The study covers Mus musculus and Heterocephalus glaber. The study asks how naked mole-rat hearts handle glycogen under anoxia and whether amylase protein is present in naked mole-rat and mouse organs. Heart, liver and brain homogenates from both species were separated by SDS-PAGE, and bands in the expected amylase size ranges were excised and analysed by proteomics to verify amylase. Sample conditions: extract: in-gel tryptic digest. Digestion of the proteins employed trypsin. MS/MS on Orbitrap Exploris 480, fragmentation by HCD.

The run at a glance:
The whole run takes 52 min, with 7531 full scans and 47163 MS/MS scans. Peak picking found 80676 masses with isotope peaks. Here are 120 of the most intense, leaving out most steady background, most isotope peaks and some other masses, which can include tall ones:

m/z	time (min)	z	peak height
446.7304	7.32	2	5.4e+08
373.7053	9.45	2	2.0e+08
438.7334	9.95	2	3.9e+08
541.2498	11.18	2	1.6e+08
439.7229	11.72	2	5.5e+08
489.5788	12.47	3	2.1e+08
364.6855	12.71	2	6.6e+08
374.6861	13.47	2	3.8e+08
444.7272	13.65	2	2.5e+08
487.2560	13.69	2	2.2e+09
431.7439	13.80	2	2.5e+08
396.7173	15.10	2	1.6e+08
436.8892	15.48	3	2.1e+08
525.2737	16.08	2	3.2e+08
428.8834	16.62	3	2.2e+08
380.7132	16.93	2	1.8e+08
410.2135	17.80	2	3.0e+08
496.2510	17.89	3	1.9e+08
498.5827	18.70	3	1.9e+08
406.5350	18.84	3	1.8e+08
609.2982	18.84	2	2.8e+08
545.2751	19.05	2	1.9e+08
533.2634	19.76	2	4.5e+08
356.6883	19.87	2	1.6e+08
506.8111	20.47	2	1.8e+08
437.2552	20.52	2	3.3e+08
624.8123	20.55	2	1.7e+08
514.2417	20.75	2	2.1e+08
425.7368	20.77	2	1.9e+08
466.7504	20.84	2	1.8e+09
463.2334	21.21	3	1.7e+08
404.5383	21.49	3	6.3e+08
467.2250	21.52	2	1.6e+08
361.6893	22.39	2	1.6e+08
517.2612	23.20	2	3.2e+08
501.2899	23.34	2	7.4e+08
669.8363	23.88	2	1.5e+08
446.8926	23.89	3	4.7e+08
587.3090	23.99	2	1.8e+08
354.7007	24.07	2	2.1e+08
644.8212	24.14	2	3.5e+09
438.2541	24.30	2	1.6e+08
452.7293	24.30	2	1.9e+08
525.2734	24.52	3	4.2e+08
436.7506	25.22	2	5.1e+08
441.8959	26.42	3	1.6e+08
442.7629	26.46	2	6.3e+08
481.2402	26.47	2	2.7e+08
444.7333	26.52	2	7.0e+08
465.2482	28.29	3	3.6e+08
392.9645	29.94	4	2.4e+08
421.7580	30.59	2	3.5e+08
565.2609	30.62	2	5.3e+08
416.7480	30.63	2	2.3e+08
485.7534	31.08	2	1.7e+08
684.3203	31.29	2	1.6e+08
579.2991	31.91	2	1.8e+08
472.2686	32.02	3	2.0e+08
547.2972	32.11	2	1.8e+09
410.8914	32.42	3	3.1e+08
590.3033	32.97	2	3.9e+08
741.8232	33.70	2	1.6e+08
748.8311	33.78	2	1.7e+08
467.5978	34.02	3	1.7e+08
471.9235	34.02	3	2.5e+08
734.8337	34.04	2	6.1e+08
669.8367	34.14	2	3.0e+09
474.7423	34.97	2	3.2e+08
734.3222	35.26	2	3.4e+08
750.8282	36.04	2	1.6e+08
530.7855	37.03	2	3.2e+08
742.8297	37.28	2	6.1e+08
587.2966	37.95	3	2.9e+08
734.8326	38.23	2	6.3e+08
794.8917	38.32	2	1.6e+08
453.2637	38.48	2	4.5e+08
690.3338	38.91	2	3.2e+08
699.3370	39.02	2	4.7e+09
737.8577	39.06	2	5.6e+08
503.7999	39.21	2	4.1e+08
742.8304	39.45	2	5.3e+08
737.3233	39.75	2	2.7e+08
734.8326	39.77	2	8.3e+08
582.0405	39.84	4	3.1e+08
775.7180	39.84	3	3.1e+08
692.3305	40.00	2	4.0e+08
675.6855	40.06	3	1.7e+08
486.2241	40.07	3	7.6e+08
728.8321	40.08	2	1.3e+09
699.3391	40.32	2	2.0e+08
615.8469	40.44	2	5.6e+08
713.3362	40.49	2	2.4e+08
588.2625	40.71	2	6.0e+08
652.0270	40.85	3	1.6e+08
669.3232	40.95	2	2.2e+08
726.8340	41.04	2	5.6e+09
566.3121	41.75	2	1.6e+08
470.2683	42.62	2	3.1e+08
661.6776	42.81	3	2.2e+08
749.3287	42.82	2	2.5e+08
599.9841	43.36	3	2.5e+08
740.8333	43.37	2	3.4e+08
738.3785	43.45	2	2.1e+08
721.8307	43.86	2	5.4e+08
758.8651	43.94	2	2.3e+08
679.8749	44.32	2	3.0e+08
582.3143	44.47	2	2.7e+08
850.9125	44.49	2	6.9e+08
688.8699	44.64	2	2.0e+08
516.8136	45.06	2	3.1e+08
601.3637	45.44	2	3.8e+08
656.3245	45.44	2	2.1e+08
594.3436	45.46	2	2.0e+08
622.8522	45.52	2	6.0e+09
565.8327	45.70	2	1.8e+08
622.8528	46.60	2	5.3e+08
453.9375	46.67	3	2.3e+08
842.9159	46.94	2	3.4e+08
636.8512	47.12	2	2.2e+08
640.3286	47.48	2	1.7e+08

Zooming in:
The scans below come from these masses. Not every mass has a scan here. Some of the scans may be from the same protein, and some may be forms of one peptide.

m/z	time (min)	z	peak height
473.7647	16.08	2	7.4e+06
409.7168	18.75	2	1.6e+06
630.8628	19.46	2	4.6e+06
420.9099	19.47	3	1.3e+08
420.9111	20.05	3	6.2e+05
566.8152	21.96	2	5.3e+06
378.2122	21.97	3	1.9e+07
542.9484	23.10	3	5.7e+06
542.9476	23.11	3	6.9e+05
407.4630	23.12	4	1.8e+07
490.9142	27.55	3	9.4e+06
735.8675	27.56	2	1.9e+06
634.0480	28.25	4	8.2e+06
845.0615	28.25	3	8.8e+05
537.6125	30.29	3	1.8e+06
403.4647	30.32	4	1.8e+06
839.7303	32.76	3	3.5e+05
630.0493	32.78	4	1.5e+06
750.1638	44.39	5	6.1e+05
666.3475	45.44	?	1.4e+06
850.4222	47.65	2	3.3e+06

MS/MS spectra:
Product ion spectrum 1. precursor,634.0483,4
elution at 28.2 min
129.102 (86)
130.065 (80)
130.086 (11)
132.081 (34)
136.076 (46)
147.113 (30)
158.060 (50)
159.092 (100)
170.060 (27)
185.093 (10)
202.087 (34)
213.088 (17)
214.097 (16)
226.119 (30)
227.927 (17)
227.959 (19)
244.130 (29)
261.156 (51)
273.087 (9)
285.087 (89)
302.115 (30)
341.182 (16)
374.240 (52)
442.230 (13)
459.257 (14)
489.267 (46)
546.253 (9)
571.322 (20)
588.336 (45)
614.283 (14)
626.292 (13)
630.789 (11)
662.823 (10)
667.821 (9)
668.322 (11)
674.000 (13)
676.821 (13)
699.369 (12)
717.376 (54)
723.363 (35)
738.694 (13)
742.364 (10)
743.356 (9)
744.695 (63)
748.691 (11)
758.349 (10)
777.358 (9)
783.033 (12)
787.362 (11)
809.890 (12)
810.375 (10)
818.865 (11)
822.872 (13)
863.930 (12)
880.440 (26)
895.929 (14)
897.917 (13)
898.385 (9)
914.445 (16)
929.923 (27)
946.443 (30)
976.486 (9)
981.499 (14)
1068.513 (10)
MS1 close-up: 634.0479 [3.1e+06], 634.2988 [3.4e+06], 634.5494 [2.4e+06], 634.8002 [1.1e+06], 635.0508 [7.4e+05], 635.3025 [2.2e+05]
Potential peptides:
- WDPDKTGDKPHM[+15.9949]QTYEVDLNK (confident, 99%)
Source protein: Succinate dehydrogenase [ubiquinone] iron-sulfur subunit, mitochondrial (Sdhb, G5BZN6, Heterocephalus glaber)
Peak labels:
y1: 147.11
y2: 261.16
y3: 374.24
y4: 489.27
y5: 588.34
y6: 717.38
y7: 880.44
y8: 981.50
y13(2+): 809.89
y15(2+): 895.93
y16(2+): 946.44
y17(3+): 674.00
y19(3+): 744.70
y20(3+): 783.03
b2: 302.12
b19(3+): 758.35
y1-H2O: 129.10
y1-NH3: 130.09
y2-NH3: 244.13
y6-H2O: 699.37
y15-CH4SO(2+): 863.93
y16-CH4SO(2+): 914.45
b11-NH3(2+): 630.79
b14-NH3(2+): 818.87
DP-CO internal: 185.09
DP internal: 213.09
PDK internal: 341.18
PDKT internal: 442.23
PDKTGD internal: 614.28
immonium Y: 136.08
immonium W: 159.09

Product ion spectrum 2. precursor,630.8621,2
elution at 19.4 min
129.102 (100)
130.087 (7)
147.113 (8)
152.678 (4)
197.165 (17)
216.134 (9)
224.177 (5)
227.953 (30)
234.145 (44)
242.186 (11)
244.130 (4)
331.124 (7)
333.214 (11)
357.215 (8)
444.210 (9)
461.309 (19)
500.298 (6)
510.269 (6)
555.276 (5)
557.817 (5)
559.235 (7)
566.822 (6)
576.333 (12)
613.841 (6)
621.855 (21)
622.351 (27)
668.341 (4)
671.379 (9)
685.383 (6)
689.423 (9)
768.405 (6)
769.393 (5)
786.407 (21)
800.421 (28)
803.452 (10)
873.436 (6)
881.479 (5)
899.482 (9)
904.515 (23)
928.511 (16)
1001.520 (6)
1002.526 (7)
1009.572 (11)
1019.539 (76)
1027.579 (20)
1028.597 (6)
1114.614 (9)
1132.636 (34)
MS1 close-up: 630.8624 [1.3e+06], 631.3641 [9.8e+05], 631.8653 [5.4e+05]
Potential peptides:
- KIDTNLDKVSK (confident, 99%)
Source protein: Succinate dehydrogenase [ubiquinone] iron-sulfur subunit, mitochondrial (Sdhb, G5BZN6, Heterocephalus glaber)
Peak labels:
y1: 147.11
y2: 234.15
y3: 333.21
y4: 461.31
y5: 576.33
y6: 689.42
y7: 803.45
y8: 904.52
y9: 1019.54
y9(2+): 510.27
y10: 1132.64
y10(2+): 566.82
b2: 242.19
b3: 357.22
b6: 685.38
b7: 800.42
b8: 928.51
b9: 1027.58
b10: 1114.61
b10(2+): 557.82
y1-H2O: 129.10
y1-NH3: 130.09
y2-H2O: 216.13
y9-H2O: 1001.52
y9-NH3: 1002.53
b2-H2O: 224.18
b5-NH3: 555.28
b9-H2O: 1009.57
parent-H2O(2+): 621.86
parent-NH3(2+): 622.35
DK internal: 244.13
DTN internal: 331.12
IDTN internal: 444.21

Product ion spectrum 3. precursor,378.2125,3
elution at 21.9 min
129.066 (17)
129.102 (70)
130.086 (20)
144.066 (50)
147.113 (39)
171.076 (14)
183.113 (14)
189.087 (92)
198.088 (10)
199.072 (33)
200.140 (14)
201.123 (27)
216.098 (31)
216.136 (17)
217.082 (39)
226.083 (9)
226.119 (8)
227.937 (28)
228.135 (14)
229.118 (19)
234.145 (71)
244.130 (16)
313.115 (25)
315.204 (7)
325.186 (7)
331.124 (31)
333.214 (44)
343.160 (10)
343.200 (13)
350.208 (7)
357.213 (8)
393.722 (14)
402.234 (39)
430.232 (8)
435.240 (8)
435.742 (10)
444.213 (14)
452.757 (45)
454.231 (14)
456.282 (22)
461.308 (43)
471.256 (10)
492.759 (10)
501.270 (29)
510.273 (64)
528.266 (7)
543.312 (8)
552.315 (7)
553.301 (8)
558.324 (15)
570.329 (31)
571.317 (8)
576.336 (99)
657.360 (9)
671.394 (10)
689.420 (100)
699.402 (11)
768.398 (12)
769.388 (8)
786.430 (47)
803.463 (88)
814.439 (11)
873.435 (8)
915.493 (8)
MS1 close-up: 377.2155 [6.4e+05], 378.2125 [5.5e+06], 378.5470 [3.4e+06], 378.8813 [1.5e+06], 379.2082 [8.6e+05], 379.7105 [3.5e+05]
Against scan 2, this peptide measures about 128.09 Da lighter. The peaks in common include that scan's y1, y2, y3, y4, y5, y6, y7 and y9(2+). Shifted by that mass: that scan's b3 to 229.12 (b2 here).
Potential peptides:
- IDTNLDKVSK (confident, 99%)
Source protein: Succinate dehydrogenase [ubiquinone] iron-sulfur subunit, mitochondrial (Sdhb, G5BZN6, Heterocephalus glaber)
Peak labels:
y1: 147.11
y2: 234.15
y3: 333.21
y4: 461.31
y5: 576.34
y6: 689.42
y7: 803.46
y7(2+): 402.23
y8(2+): 452.76
y9(2+): 510.27
b2: 229.12
b4: 444.21
y1-H2O: 129.10
y1-NH3: 130.09
y2-H2O: 216.14
y3-H2O: 315.20
y5-H2O: 558.32
y7-NH3: 786.43
y7-NH3(2+): 393.72
y9-H2O(2+): 501.27
a2: 201.12
DT-CO internal: 189.09
TN-H2O internal: 198.09
DT-H2O internal: 199.07
NL-CO internal: 200.14
TN internal: 216.10
DT internal: 217.08
NL internal: 228.14
DK internal: 244.13
DTN-H2O internal: 313.12
DTN internal: 331.12
NLD internal: 343.16
DKV internal: 343.20
LDK internal: 357.21
DKVS internal: 430.23
LDKV internal: 456.28
NLDK internal: 471.26

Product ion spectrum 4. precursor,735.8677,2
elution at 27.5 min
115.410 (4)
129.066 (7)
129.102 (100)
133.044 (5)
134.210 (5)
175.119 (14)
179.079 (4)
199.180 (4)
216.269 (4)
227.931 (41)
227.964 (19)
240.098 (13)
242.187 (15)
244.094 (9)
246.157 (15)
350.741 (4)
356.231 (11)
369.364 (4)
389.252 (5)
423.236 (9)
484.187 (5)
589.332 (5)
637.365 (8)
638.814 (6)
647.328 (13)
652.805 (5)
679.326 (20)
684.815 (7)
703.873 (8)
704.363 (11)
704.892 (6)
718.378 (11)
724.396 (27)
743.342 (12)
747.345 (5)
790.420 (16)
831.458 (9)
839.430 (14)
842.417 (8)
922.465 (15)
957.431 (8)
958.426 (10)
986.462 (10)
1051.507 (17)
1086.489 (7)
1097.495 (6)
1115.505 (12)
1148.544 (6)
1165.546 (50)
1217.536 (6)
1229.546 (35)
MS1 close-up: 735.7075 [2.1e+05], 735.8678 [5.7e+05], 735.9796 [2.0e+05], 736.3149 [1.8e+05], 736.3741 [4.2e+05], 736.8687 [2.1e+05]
Potential peptides:
- IKNEM[+15.9949]DSTLTFR (confident, 99%)
Source protein: Succinate dehydrogenase [ubiquinone] iron-sulfur subunit, mitochondrial (Sdhb, G5BZN6, Heterocephalus glaber)
Peak labels:
y1: 175.12
y3: 423.24
y5: 637.37
y6: 724.40
y7: 839.43
y8: 986.46
y9: 1115.51
y10: 1229.55
y11(2+): 679.33
b2: 242.19
b3: 356.23
y8-CH4SO: 922.47
y9-CH4SO: 1051.51
y9-H2O: 1097.50
y10-CH4SO: 1165.55
y11-CH4SO(2+): 647.33
parent-CH4SO(2+): 703.87

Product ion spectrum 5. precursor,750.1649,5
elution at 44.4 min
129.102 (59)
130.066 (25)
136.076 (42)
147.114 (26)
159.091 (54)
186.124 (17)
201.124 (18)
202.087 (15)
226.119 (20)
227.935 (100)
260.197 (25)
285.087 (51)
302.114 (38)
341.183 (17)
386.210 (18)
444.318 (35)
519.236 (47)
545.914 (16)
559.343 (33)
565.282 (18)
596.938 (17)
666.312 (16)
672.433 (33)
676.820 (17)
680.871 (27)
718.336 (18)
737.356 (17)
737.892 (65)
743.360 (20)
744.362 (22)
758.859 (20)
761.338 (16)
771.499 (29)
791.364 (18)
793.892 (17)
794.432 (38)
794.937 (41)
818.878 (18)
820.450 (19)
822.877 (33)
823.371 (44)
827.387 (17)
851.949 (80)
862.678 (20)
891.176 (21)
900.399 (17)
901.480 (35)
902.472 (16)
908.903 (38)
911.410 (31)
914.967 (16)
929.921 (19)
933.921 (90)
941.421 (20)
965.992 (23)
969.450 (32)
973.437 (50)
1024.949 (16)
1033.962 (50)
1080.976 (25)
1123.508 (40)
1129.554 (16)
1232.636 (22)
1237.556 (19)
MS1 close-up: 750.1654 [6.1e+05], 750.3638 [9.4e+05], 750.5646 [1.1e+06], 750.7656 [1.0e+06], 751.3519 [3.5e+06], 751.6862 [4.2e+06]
Potential peptides:
- WDPDKTGDKPHM[+15.9949]QTYEVDLNKC[+57.0215]GPM[+15.9949]VLDALIK (probable, 90%)
Source protein: Succinate dehydrogenase [ubiquinone] iron-sulfur subunit, mitochondrial (Sdhb, G5BZN6, Heterocephalus glaber)
Peak labels:
y1: 147.11
y2: 260.20
y4: 444.32
y5: 559.34
y6: 672.43
y7: 771.50
y11: 1232.64
y12(2+): 680.87
y13(2+): 737.89
y14(2+): 794.43
y15(2+): 851.95
y16(2+): 901.48
b2: 302.11
b15(2+): 908.90
b23(3+): 911.41
y1-H2O: 129.10
b10-NH3: 1123.51
b15-NH3(2+): 900.40
PDK internal: 341.18
immonium Y: 136.08
immonium W: 159.09
y14(2+) iso1: 794.94

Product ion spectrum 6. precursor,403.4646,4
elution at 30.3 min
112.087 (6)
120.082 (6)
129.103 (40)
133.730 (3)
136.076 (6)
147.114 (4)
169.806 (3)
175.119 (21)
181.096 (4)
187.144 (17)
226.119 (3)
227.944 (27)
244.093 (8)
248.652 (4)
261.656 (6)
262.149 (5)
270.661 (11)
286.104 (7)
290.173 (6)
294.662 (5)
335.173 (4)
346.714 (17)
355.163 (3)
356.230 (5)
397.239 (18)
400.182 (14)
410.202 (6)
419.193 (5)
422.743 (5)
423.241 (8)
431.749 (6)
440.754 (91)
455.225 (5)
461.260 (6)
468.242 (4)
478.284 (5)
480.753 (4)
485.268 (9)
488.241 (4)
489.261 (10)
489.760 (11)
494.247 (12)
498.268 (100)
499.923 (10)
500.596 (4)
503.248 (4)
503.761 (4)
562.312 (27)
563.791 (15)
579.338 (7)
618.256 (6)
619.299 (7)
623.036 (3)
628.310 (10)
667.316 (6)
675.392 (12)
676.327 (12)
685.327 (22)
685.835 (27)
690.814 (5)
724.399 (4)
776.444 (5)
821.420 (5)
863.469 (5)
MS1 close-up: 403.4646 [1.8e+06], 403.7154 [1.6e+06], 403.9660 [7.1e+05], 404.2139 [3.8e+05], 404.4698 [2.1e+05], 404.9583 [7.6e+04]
Potential peptides:
- IKNEMDSTLTFRR (confident, 99%)
Source protein: Succinate dehydrogenase [ubiquinone] iron-sulfur subunit, mitochondrial (Sdhb, G5BZN6, Heterocephalus glaber)
Peak labels:
y1: 175.12
y3: 478.28
y4: 579.34
y4(2+): 290.17
y5(2+): 346.71
y6(2+): 397.24
y7(2+): 440.75
y8(2+): 498.27
y9(2+): 563.79
y10(2+): 628.31
y11(2+): 685.33
y12(3+): 499.92
b3: 356.23
b4: 485.27
y3-NH3: 461.26
y4-NH3: 562.31
y5-NH3: 675.39
y6-NH3: 776.44
y7-NH3: 863.47
y7-H2O(2+): 431.75
y8-H2O(2+): 489.26
y8-NH3(2+): 489.76
y10-H2O(2+): 619.30
y11-H2O(2+): 676.33
b4-NH3: 468.24
NE internal: 244.09
immonium R-NH3: 112.09
immonium F: 120.08
y11(2+) iso1: 685.84

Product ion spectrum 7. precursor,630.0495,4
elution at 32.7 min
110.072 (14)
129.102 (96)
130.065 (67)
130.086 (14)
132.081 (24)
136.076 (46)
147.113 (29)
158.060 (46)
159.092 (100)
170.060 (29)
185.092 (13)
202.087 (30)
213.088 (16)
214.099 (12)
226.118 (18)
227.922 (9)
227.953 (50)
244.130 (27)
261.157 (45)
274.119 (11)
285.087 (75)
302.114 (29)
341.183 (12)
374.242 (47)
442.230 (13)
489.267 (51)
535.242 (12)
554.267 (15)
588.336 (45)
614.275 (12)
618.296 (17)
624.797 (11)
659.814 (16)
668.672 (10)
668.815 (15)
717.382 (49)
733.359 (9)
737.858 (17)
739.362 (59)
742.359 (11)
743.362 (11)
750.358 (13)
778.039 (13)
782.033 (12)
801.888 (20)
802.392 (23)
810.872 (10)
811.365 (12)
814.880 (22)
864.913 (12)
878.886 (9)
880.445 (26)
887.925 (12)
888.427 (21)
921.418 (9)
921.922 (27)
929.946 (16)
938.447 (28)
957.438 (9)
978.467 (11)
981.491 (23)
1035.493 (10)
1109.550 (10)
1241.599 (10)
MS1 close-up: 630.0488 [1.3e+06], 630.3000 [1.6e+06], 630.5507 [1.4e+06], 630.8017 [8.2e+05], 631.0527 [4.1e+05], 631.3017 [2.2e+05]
Compared with scan 1, this peptide measures about 16.00 Da lighter. Recurring here: that scan's y1, y2, y3, y4, y5, y6, y7 and y8. Shifted by that mass, divided by the ion's charge: that scan's y15(2+) to 887.93, y16(2+) to 938.45, y17(3+) to 668.67, y19(3+) to 739.36.
Potential peptides:
- WDPDKTGDKPHMQTYEVDLNK (confident, 99%)
Source protein: Succinate dehydrogenase [ubiquinone] iron-sulfur subunit, mitochondrial (Sdhb, G5BZN6, Heterocephalus glaber)
Peak labels:
y1: 147.11
y2: 261.16
y3: 374.24
y4: 489.27
y5: 588.34
y6: 717.38
y7: 880.45
y8: 981.49
y9: 1109.55
y12(2+): 737.86
y15(2+): 887.93
y16(2+): 938.45
y17(3+): 668.67
y19(3+): 739.36
b2: 302.11
y1-H2O: 129.10
y1-NH3: 130.09
y2-NH3: 244.13
y16-NH3(2+): 929.95
b14-NH3(2+): 810.87
a2: 274.12
DP-CO internal: 185.09
DP internal: 213.09
PDK internal: 341.18
PDKT internal: 442.23
PDKTGD internal: 614.28
immonium H: 110.07
immonium Y: 136.08
immonium W: 159.09
y15(2+) iso1: 888.43

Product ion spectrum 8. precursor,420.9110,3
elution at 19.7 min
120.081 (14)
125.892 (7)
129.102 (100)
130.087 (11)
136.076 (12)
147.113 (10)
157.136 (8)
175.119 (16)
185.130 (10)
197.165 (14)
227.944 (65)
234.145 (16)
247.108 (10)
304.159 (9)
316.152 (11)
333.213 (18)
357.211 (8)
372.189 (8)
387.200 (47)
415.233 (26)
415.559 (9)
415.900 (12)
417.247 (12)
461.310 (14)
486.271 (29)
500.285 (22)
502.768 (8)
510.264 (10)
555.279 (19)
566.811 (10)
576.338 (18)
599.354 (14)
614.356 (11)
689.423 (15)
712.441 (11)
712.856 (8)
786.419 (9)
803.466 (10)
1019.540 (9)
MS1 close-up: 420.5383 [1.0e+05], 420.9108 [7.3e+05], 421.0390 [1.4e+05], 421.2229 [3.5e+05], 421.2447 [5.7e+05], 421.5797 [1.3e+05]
The same neutral mass as scan 2, in a different charge state and at about the same time. Shared peaks include scan 2's y2, y3, y4, y5, y6, y7, y9 and y10(2+).
Potential peptides:
- KIDTNLDKVSK (confident, 99%)
Source protein: Succinate dehydrogenase [ubiquinone] iron-sulfur subunit, mitochondrial (Sdhb, G5BZN6, Heterocephalus glaber)
Peak labels:
y1: 147.11
y2: 234.15
y3: 333.21
y4: 461.31
y5: 576.34
y6: 689.42
y7: 803.47
y9: 1019.54
y10(2+): 566.81
b3: 357.21
y1-H2O: 129.10
y1-NH3: 130.09
b5-NH3: 555.28
parent-NH3(3+): 415.23

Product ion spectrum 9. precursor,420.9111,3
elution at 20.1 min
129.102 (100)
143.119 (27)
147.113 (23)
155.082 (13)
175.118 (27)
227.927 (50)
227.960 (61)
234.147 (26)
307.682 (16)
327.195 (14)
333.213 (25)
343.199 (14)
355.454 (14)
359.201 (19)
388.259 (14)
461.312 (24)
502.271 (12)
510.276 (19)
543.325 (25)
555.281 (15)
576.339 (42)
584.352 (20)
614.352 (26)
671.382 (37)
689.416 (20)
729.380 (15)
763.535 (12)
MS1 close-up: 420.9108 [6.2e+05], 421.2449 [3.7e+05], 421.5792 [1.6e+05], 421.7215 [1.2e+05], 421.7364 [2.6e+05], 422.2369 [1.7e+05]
Same precursor as scan 8 and at about the same time. Recurring here: that scan's y1, y2, y3, y4, y5 and y6.
Potential peptides:
- KIDTNLDKVSK (confident, 99%)
Source protein: Succinate dehydrogenase [ubiquinone] iron-sulfur subunit, mitochondrial (Sdhb, G5BZN6, Heterocephalus glaber)
Peak labels:
y1: 147.11
y2: 234.15
y3: 333.21
y4: 461.31
y5: 576.34
y6: 689.42
y9(2+): 510.28
b6(2+): 343.20
y1-H2O: 129.10
b5-NH3: 555.28

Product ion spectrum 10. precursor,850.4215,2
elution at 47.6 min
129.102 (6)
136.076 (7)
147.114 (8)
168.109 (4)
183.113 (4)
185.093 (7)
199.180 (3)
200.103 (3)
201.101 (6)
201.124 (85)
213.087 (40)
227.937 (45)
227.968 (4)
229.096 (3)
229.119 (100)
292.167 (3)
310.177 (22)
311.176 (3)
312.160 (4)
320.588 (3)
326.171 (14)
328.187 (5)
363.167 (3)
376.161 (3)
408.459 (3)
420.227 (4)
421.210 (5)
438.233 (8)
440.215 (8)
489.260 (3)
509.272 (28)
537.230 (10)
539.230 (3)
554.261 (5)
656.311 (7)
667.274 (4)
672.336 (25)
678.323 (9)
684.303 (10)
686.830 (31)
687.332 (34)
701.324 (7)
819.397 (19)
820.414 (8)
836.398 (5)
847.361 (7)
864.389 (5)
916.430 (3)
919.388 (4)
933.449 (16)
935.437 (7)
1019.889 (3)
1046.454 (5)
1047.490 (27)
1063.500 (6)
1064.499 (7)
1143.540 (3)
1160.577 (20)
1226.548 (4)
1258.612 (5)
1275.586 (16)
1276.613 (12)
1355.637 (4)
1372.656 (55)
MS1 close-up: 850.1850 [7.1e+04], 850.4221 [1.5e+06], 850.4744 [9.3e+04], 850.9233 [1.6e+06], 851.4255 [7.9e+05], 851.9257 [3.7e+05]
Potential peptides:
- DLVPDLNNFYAQYK (confident, 99%)
Source protein: Succinate dehydrogenase [ubiquinone] iron-sulfur subunit, mitochondrial (Sdhb, G5BZN6, Heterocephalus glaber)
Peak labels:
y1: 147.11
y2: 310.18
y3: 438.23
y4: 509.27
y5: 672.34
y6: 819.40
y7: 933.45
y8: 1047.49
y9: 1160.58
y11: 1372.66
y11(2+): 686.83
b2: 229.12
b3: 328.19
y1-H2O: 129.10
y2-H2O: 292.17
y3-H2O: 420.23
y3-NH3: 421.21
y7-NH3: 916.43
y9-NH3: 1143.54
y11-NH3: 1355.64
y11-NH3(2+): 678.32
a2: 201.12
PD-CO internal: 185.09
AQ internal: 200.10
PD internal: 213.09
PDL internal: 326.17
YAQ internal: 363.17
NNF internal: 376.16
PDLN internal: 440.22
PDLNN internal: 554.26
PDLNNF internal: 701.32
immonium Y: 136.08
y11(2+) iso1: 687.33

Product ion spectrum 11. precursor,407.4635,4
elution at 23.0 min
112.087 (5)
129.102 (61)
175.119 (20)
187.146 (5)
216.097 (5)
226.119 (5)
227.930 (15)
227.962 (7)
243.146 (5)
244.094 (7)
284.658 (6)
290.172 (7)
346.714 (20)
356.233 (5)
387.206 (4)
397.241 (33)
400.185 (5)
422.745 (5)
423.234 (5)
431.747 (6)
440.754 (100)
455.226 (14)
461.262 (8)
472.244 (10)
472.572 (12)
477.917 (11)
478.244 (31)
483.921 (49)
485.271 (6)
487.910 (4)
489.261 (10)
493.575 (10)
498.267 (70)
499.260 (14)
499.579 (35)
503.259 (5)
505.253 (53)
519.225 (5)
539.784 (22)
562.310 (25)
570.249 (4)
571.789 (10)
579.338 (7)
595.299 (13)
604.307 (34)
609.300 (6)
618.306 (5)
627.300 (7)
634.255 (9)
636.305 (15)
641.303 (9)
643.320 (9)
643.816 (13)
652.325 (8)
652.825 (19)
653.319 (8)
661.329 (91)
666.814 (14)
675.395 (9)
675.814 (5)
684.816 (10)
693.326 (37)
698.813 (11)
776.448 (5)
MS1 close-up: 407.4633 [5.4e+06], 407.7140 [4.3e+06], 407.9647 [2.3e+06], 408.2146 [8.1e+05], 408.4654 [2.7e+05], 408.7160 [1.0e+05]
Compared with scan 6, this peptide measures about 16.00 Da heavier. Shared peaks include that scan's b4, y1, y4, y4(2+), y5(2+), y6(2+), y7(2+) and y8(2+). Moved by the same mass, divided by the ion's charge: scan 6's y9(2+) to 571.79, y10(2+) to 636.31, y11(2+) to 693.33, y12(3+) to 505.25.
Potential peptides:
- IKNEM[+15.9949]DSTLTFRR (confident, 99%)
Source protein: Succinate dehydrogenase [ubiquinone] iron-sulfur subunit, mitochondrial (Sdhb, G5BZN6, Heterocephalus glaber)
Peak labels:
y1: 175.12
y4: 579.34
y4(2+): 290.17
y5(2+): 346.71
y6(2+): 397.24
y7(2+): 440.75
y8(2+): 498.27
y9(2+): 571.79
y10(2+): 636.31
y11(2+): 693.33
y12(3+): 505.25
b3: 356.23
b4: 485.27
y3-NH3: 461.26
y4-NH3: 562.31
y5-NH3: 675.40
y6-NH3: 776.45
y7-H2O(2+): 431.75
y8-H2O(2+): 489.26
y9-CH4SO(2+): 539.78
y10-CH4SO(2+): 604.31
y10-H2O(2+): 627.30
y11-CH4SO(2+): 661.33
y11-NH3(2+): 684.82
NE-CO internal: 216.10
KN internal: 243.15
NE internal: 244.09
KNEM[+15.9949] internal: 519.23
immonium R-NH3: 112.09

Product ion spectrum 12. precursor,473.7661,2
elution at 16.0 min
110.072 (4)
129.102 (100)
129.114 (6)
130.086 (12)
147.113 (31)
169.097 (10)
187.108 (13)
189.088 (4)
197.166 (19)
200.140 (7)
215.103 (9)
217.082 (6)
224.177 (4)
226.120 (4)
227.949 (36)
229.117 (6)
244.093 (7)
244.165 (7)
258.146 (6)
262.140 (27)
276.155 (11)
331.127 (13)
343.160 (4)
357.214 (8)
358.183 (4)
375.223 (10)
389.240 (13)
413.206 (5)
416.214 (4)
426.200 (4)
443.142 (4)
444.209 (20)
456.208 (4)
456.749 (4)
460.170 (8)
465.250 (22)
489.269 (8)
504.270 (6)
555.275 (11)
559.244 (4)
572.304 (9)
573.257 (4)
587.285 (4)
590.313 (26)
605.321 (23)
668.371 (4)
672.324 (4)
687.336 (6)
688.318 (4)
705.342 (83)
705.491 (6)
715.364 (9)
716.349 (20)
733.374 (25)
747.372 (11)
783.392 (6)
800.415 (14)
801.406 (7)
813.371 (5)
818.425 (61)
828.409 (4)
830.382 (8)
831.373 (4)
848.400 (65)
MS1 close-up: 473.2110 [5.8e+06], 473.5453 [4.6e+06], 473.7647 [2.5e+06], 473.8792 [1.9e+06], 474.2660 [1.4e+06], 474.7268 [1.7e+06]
Relative to scan 2, the neutral mass is about 314.19 Da lighter. The peaks in common include scan 2's b3, b7 and y1. Shifted by that mass: that scan's y5 to 262.14 (y2 here), y6 to 375.22 (y3 here), y7 to 489.27 (y4 here), y8 to 590.31 (y5 here), y9 to 705.34 (y6 here).
Potential peptides:
- KIDTNLDK (confident, 99%)
Source protein: Succinate dehydrogenase [ubiquinone] iron-sulfur subunit, mitochondrial (Sdhb, G5BZN6, Heterocephalus glaber)
Peak labels:
y1: 147.11
y2: 262.14
y3: 375.22
y4: 489.27
y5: 590.31
y6: 705.34
y7: 818.43
b3: 357.21
b5: 572.30
b7: 800.42
y1-H2O: 129.10
y1-NH3: 130.09
y6-H2O: 687.34
y6-NH3: 688.32
y7-NH3: 801.41
b2-H2O: 224.18
b5-NH3: 555.28
b7-NH3: 783.39
parent-NH3(2+): 465.25
DTN internal: 331.13
NLD internal: 343.16
IDTN internal: 444.21

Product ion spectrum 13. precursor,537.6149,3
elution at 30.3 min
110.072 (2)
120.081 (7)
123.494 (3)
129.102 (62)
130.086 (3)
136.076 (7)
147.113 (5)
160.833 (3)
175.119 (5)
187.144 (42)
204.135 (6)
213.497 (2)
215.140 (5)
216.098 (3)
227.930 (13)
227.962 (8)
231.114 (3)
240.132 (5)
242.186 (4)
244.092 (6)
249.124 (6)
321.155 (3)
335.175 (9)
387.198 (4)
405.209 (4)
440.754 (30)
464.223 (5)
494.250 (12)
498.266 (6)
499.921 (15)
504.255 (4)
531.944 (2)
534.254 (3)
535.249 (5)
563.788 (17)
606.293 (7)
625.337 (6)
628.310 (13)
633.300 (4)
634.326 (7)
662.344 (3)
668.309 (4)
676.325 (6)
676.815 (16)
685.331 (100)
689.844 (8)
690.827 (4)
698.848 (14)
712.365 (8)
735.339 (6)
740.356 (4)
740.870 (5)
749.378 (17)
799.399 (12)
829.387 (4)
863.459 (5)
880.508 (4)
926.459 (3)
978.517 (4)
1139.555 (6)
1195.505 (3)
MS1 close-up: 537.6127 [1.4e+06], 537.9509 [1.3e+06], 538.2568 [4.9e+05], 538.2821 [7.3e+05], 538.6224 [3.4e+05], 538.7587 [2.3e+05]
The same neutral mass as scan 6, at another charge and at about the same time. The peaks in common include that scan's y1, y7(2+), y8(2+), y9(2+), y10(2+), y11(2+) and y12(3+).
Potential peptides:
- IKNEMDSTLTFRR (confident, 99%)
Source protein: Succinate dehydrogenase [ubiquinone] iron-sulfur subunit, mitochondrial (Sdhb, G5BZN6, Heterocephalus glaber)
Peak labels:
y1: 175.12
y7: 880.51
y7(2+): 440.75
y8(2+): 498.27
y9(2+): 563.79
y10(2+): 628.31
y11(2+): 685.33
y12(2+): 749.38
y12(3+): 499.92
b2: 242.19
y11-H2O(2+): 676.33
y11-NH3(2+): 676.82
y12-NH3(2+): 740.87
parent-NH3(3+): 531.94
TL-CO internal: 187.14
TL internal: 215.14
NE-CO internal: 216.10
TF-H2O internal: 231.11
NE internal: 244.09
TF internal: 249.12
immonium F: 120.08

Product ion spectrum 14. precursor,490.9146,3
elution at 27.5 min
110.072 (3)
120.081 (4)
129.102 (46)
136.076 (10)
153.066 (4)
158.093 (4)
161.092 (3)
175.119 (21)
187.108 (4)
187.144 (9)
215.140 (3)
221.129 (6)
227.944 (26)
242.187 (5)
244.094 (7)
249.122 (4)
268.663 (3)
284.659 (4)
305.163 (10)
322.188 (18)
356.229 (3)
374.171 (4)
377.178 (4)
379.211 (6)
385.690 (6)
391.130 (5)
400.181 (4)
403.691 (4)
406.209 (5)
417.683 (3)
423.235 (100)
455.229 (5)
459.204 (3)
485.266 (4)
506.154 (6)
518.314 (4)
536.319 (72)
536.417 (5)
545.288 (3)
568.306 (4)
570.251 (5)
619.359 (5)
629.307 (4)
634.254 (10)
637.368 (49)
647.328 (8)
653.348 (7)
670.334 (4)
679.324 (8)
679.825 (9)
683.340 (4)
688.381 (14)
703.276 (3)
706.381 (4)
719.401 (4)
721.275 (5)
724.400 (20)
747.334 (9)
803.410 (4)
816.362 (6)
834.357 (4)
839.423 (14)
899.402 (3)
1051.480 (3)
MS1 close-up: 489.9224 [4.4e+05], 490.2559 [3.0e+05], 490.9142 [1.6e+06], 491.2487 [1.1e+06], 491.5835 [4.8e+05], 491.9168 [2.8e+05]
The same neutral mass as scan 4, in a different charge state and at about the same time. The peaks in common include that scan's b2, b3, y1, y3, y5, y6, y7 and y11(2+).
Potential peptides:
- IKNEM[+15.9949]DSTLTFR (confident, 99%)
Source protein: Succinate dehydrogenase [ubiquinone] iron-sulfur subunit, mitochondrial (Sdhb, G5BZN6, Heterocephalus glaber)
Peak labels:
y1: 175.12
y2: 322.19
y3: 423.24
y4: 536.32
y4(2+): 268.66
y5: 637.37
y6: 724.40
y7: 839.42
y11(2+): 679.32
b2: 242.19
b3: 356.23
b4: 485.27
b6: 747.33
b6(2+): 374.17
b7: 834.36
b7(2+): 417.68
y1-NH3: 158.09
y2-NH3: 305.16
y3-NH3: 406.21
y4-H2O: 518.31
y5-H2O: 619.36
y6-H2O: 706.38
y11-CH4SO(2+): 647.33
b5-CH4SO: 568.31
b6-CH4SO: 683.34
b7-H2O: 816.36
b8-H2O(2+): 459.20
TL-CO internal: 187.14
TL internal: 215.14
TF-CO internal: 221.13
NE internal: 244.09
TF internal: 249.12
NEM[+15.9949] internal: 391.13
NEM[+15.9949]D internal: 506.15
immonium F: 120.08
y11(2+) iso1: 679.83

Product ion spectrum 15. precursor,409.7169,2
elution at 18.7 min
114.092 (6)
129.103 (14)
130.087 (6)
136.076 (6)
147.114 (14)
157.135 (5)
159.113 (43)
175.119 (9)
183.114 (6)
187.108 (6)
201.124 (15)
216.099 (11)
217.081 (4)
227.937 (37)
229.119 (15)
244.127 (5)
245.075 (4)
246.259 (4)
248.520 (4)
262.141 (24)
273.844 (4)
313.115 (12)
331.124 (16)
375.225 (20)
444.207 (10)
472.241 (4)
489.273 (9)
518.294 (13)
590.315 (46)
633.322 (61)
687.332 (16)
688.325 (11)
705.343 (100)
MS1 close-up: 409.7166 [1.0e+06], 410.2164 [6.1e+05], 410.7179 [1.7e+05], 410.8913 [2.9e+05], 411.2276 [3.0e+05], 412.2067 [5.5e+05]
Against scan 12, this peptide measures about 128.10 Da lighter. Recurring here: scan 12's y1, y2, y3, y4, y5 and y6. Shifted by that mass: that scan's b3 to 229.12 (b2 here), b5 to 444.21 (b4 here).
Potential peptides:
- IDTNLDK (confident, 99%)
Source protein: Succinate dehydrogenase [ubiquinone] iron-sulfur subunit, mitochondrial (Sdhb, G5BZN6, Heterocephalus glaber)
Peak labels:
y1: 147.11
y2: 262.14
y3: 375.23
y4: 489.27
y5: 590.32
y6: 705.34
b2: 229.12
b4: 444.21
y1-H2O: 129.10
y1-NH3: 130.09
y2-H2O: 244.13
y4-NH3: 472.24
y6-H2O: 687.33
y6-NH3: 688.33
a2: 201.12
TN internal: 216.10
DT internal: 217.08
DTN-H2O internal: 313.12
DTN internal: 331.12

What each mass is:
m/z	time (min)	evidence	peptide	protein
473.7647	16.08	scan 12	KIDTNLDK	Sdhb
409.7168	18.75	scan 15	IDTNLDK	Sdhb
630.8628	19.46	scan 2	KIDTNLDKVSK	Sdhb
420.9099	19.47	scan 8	KIDTNLDKVSK	Sdhb
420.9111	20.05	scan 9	KIDTNLDKVSK	Sdhb
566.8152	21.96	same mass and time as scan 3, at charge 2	IDTNLDKVSK	Sdhb
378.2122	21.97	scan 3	IDTNLDKVSK	Sdhb
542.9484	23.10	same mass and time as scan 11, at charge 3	IKNEM[+15.9949]DSTLTFRR	Sdhb
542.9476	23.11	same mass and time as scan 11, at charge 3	IKNEM[+15.9949]DSTLTFRR	Sdhb
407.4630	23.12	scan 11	IKNEM[+15.9949]DSTLTFRR	Sdhb
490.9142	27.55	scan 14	IKNEM[+15.9949]DSTLTFR	Sdhb
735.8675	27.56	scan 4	IKNEM[+15.9949]DSTLTFR	Sdhb
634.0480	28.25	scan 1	WDPDKTGDKPHM[+15.9949]QTYEVDLNK	Sdhb
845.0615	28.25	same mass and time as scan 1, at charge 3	WDPDKTGDKPHM[+15.9949]QTYEVDLNK	Sdhb
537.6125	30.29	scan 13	IKNEMDSTLTFRR	Sdhb
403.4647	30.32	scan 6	IKNEMDSTLTFRR	Sdhb
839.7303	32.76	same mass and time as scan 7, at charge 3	WDPDKTGDKPHMQTYEVDLNK	Sdhb
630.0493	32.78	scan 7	WDPDKTGDKPHMQTYEVDLNK	Sdhb
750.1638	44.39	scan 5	WDPDKTGDKPHM[+15.9949]QTYEVDLNKC[+57.0215]GPM[+15.9949]VLDALIK	Sdhb
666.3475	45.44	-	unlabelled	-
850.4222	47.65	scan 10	DLVPDLNNFYAQYK	Sdhb

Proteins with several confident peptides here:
- Scans 1, 2, 3, 4, 5, 6, 7, 8, 9, 10, 11, 12, 13, 14 and 15: 9 peptides of Succinate dehydrogenase [ubiquinone] iron-sulfur subunit, mitochondrial (Sdhb, G5BZN6, Heterocephalus glaber). These scans cover residues 45-89, 114-124 and 136-149 of its 277 residues.